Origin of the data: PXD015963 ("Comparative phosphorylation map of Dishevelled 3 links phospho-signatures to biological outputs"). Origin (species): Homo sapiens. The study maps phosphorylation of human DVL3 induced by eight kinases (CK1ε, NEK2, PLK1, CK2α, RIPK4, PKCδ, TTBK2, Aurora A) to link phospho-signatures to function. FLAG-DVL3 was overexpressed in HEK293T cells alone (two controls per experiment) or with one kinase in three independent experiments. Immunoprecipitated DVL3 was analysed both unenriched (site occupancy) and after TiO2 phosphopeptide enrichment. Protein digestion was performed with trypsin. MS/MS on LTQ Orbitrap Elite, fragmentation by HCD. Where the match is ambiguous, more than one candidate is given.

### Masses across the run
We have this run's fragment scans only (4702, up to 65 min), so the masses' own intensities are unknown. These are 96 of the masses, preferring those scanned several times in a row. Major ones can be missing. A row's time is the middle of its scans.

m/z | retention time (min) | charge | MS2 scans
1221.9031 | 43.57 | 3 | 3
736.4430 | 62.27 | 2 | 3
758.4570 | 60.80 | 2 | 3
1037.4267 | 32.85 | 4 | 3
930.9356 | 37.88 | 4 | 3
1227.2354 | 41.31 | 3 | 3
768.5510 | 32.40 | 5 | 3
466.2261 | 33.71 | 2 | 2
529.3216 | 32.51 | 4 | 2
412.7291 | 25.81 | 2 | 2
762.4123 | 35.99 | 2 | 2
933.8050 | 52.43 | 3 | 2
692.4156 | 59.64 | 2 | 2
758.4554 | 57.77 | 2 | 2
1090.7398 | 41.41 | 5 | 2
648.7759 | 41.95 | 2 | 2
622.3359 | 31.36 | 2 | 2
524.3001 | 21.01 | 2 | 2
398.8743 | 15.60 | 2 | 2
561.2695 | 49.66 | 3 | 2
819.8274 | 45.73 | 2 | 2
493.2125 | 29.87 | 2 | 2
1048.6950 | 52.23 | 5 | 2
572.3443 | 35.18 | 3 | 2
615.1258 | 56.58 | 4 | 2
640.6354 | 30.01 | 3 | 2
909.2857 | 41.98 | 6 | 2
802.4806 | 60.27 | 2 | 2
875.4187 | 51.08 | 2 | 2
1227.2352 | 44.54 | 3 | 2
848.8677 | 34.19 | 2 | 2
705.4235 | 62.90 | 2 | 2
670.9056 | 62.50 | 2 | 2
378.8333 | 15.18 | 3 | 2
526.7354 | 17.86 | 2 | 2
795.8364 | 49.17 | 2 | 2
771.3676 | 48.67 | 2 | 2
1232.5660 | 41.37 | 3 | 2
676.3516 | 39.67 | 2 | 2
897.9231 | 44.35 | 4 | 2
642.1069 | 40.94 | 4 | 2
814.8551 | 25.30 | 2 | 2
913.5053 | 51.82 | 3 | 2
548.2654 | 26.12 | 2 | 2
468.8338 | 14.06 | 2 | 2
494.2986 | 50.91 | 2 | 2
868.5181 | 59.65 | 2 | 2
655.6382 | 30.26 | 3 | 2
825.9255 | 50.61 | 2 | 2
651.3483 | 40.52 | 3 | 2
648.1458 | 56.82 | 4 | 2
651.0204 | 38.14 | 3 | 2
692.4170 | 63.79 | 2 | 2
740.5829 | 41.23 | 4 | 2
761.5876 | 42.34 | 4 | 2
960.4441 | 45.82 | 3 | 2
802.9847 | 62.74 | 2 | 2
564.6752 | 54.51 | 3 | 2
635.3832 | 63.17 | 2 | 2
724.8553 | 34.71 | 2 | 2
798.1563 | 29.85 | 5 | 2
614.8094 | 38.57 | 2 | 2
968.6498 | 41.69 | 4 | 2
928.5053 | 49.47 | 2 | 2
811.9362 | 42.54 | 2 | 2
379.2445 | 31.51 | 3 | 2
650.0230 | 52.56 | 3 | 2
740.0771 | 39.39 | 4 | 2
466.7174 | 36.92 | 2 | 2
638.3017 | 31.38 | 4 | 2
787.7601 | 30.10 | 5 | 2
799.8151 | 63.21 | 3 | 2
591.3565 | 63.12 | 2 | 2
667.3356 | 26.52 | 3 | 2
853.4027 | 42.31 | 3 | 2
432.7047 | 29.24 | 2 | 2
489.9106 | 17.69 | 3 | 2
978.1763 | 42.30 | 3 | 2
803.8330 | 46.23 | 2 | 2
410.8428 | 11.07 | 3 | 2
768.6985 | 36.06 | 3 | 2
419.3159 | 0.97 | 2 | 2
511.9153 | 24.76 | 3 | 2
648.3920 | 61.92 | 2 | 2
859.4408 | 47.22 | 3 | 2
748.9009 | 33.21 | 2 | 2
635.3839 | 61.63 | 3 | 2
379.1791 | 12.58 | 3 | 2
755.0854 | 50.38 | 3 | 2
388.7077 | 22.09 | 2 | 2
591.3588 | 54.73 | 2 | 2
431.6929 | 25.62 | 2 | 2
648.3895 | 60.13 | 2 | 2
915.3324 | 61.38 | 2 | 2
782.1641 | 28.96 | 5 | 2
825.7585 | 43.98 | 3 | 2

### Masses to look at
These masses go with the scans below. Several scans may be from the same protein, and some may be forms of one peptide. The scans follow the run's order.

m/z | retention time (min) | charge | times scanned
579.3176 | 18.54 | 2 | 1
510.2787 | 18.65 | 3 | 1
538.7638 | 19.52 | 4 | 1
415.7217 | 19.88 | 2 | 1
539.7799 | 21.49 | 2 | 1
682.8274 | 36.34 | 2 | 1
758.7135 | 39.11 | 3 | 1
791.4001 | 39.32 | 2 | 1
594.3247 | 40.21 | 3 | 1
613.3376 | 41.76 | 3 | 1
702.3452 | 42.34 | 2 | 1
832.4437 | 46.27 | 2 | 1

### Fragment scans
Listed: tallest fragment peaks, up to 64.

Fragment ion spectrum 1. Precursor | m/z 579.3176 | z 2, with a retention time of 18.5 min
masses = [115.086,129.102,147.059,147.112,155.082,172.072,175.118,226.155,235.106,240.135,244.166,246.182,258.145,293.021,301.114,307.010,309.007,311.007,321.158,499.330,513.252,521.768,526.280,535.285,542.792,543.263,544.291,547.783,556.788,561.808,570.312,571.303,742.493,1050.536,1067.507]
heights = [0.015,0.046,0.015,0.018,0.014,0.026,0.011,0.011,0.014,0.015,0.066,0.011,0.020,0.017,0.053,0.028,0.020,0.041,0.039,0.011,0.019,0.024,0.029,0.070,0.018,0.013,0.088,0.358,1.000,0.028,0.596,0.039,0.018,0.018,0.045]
Top hit: no reliable match

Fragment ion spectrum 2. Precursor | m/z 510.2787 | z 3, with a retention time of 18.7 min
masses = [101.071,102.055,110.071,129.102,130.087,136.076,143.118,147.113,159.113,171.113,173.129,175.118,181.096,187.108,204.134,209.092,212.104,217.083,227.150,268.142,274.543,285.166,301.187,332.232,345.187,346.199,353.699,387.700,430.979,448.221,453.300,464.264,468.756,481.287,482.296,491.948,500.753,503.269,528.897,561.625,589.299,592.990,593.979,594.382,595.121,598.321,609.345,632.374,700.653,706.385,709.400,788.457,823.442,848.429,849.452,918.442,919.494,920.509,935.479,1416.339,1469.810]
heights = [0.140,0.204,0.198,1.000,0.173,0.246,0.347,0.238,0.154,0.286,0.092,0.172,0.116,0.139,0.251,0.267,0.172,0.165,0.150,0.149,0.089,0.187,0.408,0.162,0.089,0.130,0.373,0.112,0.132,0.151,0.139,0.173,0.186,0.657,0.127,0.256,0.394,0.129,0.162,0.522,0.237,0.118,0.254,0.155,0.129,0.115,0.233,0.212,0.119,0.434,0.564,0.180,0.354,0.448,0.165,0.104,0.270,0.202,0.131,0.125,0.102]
Top hit: QRPVIDNPNYKGK
Estimated confidence: 0.99
Source protein: Calnexin (CANX, P27824)
Peaks accounted for:
y1-H2O 129.102
b4 481.287
b6 709.400
y6 706.385
y6++ 353.699
b7 823.442
y2 204.134
imm(Y) 136.076
y1 147.113
y5 609.345
b8 920.509
b2 285.166
y1-NH3 130.087
b4-NH3 464.264
y3 332.232
b5 594.382
b2-NH3 268.142
a1 101.071
y2-NH3 187.108
b6-H2O++ 346.199
y8-NH3 918.442
y6-NH3++ 345.187

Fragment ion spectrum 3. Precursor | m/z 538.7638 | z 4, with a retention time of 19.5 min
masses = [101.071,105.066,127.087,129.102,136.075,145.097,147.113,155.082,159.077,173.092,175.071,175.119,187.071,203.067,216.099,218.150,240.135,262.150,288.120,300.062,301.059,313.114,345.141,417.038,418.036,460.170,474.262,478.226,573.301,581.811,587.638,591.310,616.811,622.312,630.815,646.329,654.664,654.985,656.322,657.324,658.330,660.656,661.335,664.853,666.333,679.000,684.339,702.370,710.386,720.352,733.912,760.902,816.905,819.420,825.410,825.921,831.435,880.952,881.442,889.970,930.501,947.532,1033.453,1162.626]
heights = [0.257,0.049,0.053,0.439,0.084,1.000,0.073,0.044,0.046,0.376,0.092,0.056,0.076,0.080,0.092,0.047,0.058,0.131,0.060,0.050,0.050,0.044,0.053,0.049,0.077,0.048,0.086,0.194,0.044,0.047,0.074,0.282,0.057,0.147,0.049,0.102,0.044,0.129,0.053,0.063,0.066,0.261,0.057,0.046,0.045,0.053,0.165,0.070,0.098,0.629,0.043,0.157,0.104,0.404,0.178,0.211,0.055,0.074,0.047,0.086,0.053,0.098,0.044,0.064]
Top hit: TADSQETKESQKVELSESR
Estimated confidence: 0.99
Source protein: DNA replication licensing factor MCM3 (MCM3, P25205)
Peaks accounted for:
a2 145.097
y6 720.352
y7 819.420
b2 173.092
y5 591.310
y17+++ 660.656
imm(Q) 101.071
y4 478.226
y14++ 825.410
y18+++ 684.339
y13++ 760.902
y16+++ 622.312
y2 262.150
y14-NH3++ 816.905
y11++ 646.329
y12++ 710.386
internal DS-CO 175.071
internal SQ 216.099
y8++ 474.262
internal DS 203.067
internal AD 187.071
b3 288.120
y1 175.119
internal SQE 345.141
y8-NH3 930.501
internal DSQE 460.170
y10++ 581.811
b16++ 881.442
internal AD-CO 159.077
b2-H2O 155.082
y5-H2O 573.301

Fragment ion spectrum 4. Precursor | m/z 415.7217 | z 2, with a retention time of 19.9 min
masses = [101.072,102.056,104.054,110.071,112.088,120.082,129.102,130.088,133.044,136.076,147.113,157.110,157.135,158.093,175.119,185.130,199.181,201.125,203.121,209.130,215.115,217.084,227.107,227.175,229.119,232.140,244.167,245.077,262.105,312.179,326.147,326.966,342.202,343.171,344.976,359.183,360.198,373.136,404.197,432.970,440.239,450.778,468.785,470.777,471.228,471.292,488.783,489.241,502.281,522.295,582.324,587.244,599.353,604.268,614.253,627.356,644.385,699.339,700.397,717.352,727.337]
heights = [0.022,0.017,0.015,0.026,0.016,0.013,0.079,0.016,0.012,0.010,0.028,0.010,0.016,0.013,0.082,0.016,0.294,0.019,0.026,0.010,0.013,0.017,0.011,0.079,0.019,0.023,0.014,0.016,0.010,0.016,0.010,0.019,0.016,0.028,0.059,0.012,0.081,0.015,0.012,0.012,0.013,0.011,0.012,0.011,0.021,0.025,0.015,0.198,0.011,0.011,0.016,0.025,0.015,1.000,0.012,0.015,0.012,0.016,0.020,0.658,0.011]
Top hit: ILDEQGR
Estimated confidence: 0.99
Source protein: U4/U6 small nuclear ribonucleoprotein Prp3 (PRPF3, O43395)
Peaks accounted for:
y5 604.268
y6 717.352
a2 199.181
y4 489.241
y1 175.119
y3 360.198
b2 227.175
y3-NH3 343.171
y5-NH3 587.244
y2 232.140
imm(Q) 101.072
y4-H2O 471.228
internal LD-CO 201.125
internal LD 229.119
imm(E) 102.056
internal DE 245.077
b3 342.202
y6-H2O 699.339
imm(R-NH3) 112.088
internal DEQ 373.136
y1-NH3 158.093
y2-NH3 215.115
y6++ 359.183
y1-H2O 157.110

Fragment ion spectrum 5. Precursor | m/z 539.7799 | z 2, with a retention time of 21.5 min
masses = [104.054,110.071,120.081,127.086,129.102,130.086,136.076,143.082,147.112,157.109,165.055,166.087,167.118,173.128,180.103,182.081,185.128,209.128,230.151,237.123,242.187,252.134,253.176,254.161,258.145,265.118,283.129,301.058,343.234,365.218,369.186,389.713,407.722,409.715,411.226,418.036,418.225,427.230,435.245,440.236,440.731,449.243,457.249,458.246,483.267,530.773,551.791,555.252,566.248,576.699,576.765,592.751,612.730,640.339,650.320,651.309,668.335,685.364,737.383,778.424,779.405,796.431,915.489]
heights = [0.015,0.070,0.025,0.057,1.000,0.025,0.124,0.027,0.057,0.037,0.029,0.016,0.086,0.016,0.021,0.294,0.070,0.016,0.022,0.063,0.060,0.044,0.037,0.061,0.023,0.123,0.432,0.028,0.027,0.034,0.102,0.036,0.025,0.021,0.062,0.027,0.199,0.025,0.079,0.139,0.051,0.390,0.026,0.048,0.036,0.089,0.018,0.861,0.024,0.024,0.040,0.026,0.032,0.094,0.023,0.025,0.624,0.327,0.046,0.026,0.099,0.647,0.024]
Top hit: RPDADLKTY
Estimated confidence: 0.99
Source protein: Calnexin (CANX, P27824)
Peaks accounted for:
b5 555.252
b7 796.431
b6 668.335
y2 283.129
b8++ 449.243
y1 182.081
b8-H2O++ 440.236
imm(Y) 136.076
y2-H2O 265.118
b3 369.186
b7-NH3 779.405
a6 640.339
parent-H2O++ 530.773
y3 411.226
b2 254.161
internal LK 242.187
b8-NH3++ 440.731
b7-H2O++ 389.713
internal LKT 343.234
b7-H2O 778.424
b6-NH3 651.309
b6-H2O 650.320
internal KT 230.151

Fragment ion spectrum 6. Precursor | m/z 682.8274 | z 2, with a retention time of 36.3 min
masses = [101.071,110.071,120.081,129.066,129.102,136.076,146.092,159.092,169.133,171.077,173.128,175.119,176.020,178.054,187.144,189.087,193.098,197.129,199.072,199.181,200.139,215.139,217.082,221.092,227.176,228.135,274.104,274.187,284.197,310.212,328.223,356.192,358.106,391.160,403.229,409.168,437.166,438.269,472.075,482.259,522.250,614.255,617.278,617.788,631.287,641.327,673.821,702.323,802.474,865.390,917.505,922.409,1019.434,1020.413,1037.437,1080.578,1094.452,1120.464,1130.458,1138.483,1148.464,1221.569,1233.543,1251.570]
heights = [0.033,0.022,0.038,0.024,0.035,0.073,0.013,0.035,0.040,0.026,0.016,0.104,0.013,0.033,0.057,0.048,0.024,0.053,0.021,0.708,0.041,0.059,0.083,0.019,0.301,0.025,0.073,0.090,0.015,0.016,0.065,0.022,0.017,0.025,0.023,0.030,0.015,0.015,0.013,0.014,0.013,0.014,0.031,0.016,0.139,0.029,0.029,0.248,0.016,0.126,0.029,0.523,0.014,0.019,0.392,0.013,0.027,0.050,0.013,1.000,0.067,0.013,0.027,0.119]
Top hit: LLTDGYAC[+125.0477]EVR
Estimated confidence: 0.90
Source protein: NF-kappa-B-repressing factor (NKRF, O15226)
Peaks accounted for:
y9 1138.483
a2 199.181
y7 922.409
y8 1037.437
b2 227.176
y5 702.323
y4 631.287
y6 865.390
y10 1251.570
y1 175.119
y2 274.187
internal TD 217.082
internal TDG 274.104
imm(Y) 136.076
b3 328.223
internal LT 215.139
internal LT-CO 187.144
internal LT-H2O 197.129
y9-H2O 1120.464
internal TD-CO 189.087
y10-H2O++ 617.278
parent-H2O++ 673.821
internal GY-CO 193.098
y3 403.229
internal TD-H2O 199.072
internal GY 221.092
y8-NH3 1020.413
internal C[+125.0477]E 358.106
b3-H2O 310.212
internal TDGY 437.166
y8-H2O 1019.434
y4-NH3 614.255
b5-H2O 482.259

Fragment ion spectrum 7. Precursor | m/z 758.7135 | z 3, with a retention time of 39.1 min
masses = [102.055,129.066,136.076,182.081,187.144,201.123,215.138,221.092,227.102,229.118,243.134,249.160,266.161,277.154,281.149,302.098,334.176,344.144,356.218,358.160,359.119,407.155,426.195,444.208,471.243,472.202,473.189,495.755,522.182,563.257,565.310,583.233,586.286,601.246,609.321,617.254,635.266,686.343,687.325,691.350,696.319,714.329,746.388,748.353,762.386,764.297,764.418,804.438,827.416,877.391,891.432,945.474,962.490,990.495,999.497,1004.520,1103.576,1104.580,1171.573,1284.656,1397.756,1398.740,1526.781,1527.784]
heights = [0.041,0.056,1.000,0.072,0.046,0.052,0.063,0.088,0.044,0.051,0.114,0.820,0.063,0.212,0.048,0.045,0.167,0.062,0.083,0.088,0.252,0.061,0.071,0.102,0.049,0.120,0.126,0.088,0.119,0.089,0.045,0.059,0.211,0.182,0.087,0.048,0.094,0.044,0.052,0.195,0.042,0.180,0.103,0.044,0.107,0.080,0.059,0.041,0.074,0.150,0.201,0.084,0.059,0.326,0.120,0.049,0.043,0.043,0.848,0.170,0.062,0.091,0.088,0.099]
Top hit: IYGADDIELLPEAQHKAEVY
Estimated confidence: 0.99
Source protein: C-1-tetrahydrofolate synthase, cytoplasmic (MTHFD1, P11586)
Peaks accounted for:
imm(Y) 136.076
y10 1171.573
a2 249.160
internal GADD 359.119
b2 277.154
y10++ 586.286
internal PEAQHK 691.350
y11 1284.656
b3 334.176
b8 877.391
internal DDIE 473.189
y18++ 999.497
internal IE 243.134
y6 746.388
y13 M+1 1527.784
b6 635.266
internal PEAQH 563.257
internal DIE 358.160
internal YG 221.092
y13 1526.781
y5 609.321
y8 945.474
internal IEL 356.218
y1 182.081
internal PEAQ 426.195
internal IE-CO 215.138
internal HK 266.161
y12 1397.756
internal DDI 344.144
internal YGAD 407.155
internal GA 129.066
internal DI-CO 201.123
internal DI 229.118
internal DIEL 471.243
y2 281.149
b6-H2O 617.254
internal ADD 302.098
b7 748.353
internal PE 227.102
b10 M+1 1104.580
b10 1103.576
imm(E) 102.055

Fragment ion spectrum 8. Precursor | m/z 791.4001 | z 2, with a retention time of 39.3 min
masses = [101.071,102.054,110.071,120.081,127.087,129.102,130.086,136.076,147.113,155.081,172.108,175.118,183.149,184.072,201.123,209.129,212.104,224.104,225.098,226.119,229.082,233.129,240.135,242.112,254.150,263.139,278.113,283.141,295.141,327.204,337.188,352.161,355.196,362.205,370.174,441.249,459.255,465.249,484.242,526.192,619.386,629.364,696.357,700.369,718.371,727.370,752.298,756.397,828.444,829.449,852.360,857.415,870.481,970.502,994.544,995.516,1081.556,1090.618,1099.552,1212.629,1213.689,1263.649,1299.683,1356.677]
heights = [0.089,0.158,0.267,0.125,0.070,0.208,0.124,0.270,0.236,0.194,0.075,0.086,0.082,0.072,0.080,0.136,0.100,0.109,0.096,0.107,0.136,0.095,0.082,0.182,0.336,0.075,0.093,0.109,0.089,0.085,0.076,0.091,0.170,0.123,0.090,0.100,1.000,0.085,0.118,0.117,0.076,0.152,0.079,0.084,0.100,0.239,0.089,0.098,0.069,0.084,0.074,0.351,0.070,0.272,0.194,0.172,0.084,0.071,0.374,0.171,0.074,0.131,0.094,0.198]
Top hit: AGPGSLELC[+125.0477]GLPSQK
Estimated confidence: 0.90
Source protein: Ribosomal RNA processing protein 1 homolog B (RRP1B, Q14684)
Peaks accounted for:
y4 459.255
y9 1099.552
y7 857.415
y8 970.502
y13++ 727.370
y1 147.113
y1-H2O 129.102
y12 1356.677
internal GP 155.081
internal PGS 242.112
y10 1212.629
internal PGSL 355.196
imm(E) 102.054
y6 629.364
y1-NH3 130.086
y3 362.205
internal PGSLE 484.242
internal PGS-H2O 224.104
b4 283.141
b3 226.119
internal GPG 212.104
y13-H2O++ 718.371
y4-H2O 441.249
y11 1299.683
b5-H2O 352.161
b5 370.174
a2 101.071
b6-H2O 465.249
internal SL 201.123
internal GP-CO 127.087

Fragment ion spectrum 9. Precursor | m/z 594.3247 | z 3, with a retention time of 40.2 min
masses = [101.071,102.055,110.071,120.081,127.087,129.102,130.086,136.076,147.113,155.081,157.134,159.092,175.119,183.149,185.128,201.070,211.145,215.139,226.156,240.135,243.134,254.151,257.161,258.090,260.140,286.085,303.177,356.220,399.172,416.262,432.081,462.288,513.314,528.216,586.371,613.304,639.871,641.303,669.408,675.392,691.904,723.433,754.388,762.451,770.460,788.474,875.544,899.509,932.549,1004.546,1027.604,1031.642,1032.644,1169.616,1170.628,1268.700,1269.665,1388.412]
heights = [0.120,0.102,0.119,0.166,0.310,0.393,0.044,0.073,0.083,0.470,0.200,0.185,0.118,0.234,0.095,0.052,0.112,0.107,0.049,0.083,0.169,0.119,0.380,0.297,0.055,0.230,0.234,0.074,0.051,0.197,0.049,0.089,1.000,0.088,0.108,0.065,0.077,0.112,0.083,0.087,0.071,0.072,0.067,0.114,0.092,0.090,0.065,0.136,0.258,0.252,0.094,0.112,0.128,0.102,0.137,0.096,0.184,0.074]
Top hit: GC[+125.0477]LELIKETGVPIAGR
Estimated confidence: 0.90
Source protein: C-1-tetrahydrofolate synthase, cytoplasmic (MTHFD1, P11586)
Peaks accounted for:
y5 513.314
y5++ 257.161
a2 258.090
y3 303.177
b2 286.085
y4 416.262
b10 M+1 1170.628
y9 899.509
internal GVP 254.151
y1 175.119
b5 641.303
b10 1169.616
imm(E) 102.055
y10 1027.604
y8 770.460
b4 528.216
y7 669.408
internal LEL 356.220
y13++ 691.904
b6 754.388
a5 613.304
b3 399.172

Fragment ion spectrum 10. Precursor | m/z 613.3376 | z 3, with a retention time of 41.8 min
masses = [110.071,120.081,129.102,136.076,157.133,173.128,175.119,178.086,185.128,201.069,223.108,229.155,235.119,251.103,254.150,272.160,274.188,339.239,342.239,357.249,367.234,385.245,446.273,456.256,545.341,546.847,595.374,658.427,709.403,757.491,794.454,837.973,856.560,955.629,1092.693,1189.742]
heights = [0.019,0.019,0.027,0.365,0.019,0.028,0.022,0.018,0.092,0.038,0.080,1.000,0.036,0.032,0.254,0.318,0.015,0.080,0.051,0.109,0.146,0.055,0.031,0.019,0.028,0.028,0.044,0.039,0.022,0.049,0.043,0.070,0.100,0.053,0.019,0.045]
Top hit: YSGLC[+125.0477]PHVVVLVATVR
Estimated confidence: 0.90
Source protein: C-1-tetrahydrofolate synthase, cytoplasmic (MTHFD1, P11586)
Peaks accounted for:
imm(Y) 136.076
internal VAT 272.160
internal VAT-H2O 254.150
y8 856.560
a2 223.108
y15++ 837.973
internal LVAT 385.245
y9 955.629
y7 757.491
y11 1189.742
y11++ 595.374
y14++ 794.454
y6 658.427
b2 251.103
y4 446.273
y10++ 546.847
y5 545.341
y12++ 709.403
y1 175.119
imm(H) 110.071
y10 1092.693
y2 274.188

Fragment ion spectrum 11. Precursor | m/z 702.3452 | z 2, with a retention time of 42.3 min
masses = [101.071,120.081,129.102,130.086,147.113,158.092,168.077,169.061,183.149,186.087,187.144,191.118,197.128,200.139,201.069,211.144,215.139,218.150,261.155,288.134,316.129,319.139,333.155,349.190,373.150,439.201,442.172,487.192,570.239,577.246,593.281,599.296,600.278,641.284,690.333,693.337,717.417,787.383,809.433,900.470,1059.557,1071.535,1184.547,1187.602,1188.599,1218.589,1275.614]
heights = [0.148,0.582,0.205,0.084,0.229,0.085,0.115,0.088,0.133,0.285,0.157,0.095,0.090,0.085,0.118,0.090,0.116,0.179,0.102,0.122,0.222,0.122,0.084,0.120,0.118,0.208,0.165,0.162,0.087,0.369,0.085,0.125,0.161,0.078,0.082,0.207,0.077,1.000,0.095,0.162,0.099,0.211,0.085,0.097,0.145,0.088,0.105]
Top hit: QGFGNLPIC[+125.0477]MAK
Estimated confidence: 0.90
Source protein: C-1-tetrahydrofolate synthase, cytoplasmic (MTHFD1, P11586) (or a close relative)
Peaks accounted for:
y6 787.383
imm(F) 120.081
y4 577.246
b2 186.087
y1 147.113
b3-NH3 316.129
y9 1071.535
internal PIC[+125.0477] 439.201
parent-H2O++ 693.337
y1-H2O 129.102
y2 218.150
b5-NH3 487.192
y7 900.470
b6-NH3 600.278
a1 101.071
internal LP-CO 183.149
b6-H2O 599.296
internal FGN 319.139
y3 349.190
b4-NH3 373.150
b2-H2O 168.077
y11 1275.614
b8-H2O 809.433
internal LP 211.144
b2-NH3 169.061
y10 1218.589
internal PIC[+125.0477]M 570.239
y2-H2O 200.139
a2 158.092
y1-NH3 130.086
b3 333.155
y5 690.333

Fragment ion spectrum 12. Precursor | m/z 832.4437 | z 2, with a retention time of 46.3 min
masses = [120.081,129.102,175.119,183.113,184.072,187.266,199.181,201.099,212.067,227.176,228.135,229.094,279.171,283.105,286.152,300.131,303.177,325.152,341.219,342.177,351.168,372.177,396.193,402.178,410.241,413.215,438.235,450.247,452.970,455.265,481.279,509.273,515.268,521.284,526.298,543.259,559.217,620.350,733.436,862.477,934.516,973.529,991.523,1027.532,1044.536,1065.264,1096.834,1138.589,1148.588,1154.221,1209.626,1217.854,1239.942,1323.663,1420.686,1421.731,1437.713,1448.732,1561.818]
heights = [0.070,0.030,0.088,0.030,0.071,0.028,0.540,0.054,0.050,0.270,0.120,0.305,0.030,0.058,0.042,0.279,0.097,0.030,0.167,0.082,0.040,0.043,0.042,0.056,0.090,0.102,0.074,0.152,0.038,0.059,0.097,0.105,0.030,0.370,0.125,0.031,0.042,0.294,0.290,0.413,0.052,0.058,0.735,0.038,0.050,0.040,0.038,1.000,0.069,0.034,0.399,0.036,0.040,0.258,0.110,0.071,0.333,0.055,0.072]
Top hit: LLNNAFEELVAFQR
Estimated confidence: 0.99
Source protein: DNA replication licensing factor MCM3 (MCM3, P25205)
Peaks accounted for:
y9 1138.589
y8 991.523
a2 199.181
y7 862.477
y10 1209.626
y4 521.284
y12 1437.713
internal NN 229.094
y5 620.350
y6 733.436
internal NNA 300.131
b2 227.176
y11 1323.663
b3 341.219
y3 450.247
b5 526.298
internal LN 228.135
y12-NH3 1420.686
b5-NH3 509.273
internal LNNA 413.215
y2 303.177
y1 175.119
internal LNN 342.177
b4-NH3 438.235
imm(F) 120.081
b4 455.265
internal NN-CO 201.099
b9 1044.536
internal EEL 372.177
y2-NH3 286.152

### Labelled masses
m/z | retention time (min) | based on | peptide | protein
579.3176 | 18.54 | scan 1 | unlabelled | -
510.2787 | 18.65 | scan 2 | QRPVIDNPNYKGK | CANX
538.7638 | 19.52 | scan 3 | TADSQETKESQKVELSESR | MCM3
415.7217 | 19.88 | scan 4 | ILDEQGR | PRPF3
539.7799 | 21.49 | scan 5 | RPDADLKTY | CANX
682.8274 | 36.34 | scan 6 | LLTDGYAC[+125.0477]EVR | NKRF
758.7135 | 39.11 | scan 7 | IYGADDIELLPEAQHKAEVY | MTHFD1
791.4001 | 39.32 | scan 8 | AGPGSLELC[+125.0477]GLPSQK | RRP1B
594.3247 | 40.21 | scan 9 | GC[+125.0477]LELIKETGVPIAGR | MTHFD1
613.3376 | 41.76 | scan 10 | YSGLC[+125.0477]PHVVVLVATVR | MTHFD1
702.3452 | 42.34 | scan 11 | QGFGNLPIC[+125.0477]MAK | MTHFD1 (or a close relative)
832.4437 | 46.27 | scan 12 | LLNNAFEELVAFQR | MCM3

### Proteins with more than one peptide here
- Scans 2 and 5: 2 peptides of Calnexin (CANX, P27824). These scans cover residues 221-229 and 370-382 of its 592 residues.
- Scans 3 and 12: 2 peptides of DNA replication licensing factor MCM3 (MCM3, P25205). These scans cover residues 65-78 and 725-743 of its 808 residues.
- Scans 7, 9, 10 and 11: 4 peptides of C-1-tetrahydrofolate synthase, cytoplasmic (MTHFD1, P11586). These scans cover residues 151-166, 687-702, 833-852 and 855-866 of its 935 residues. 1 of the peptides could also come from a close relative.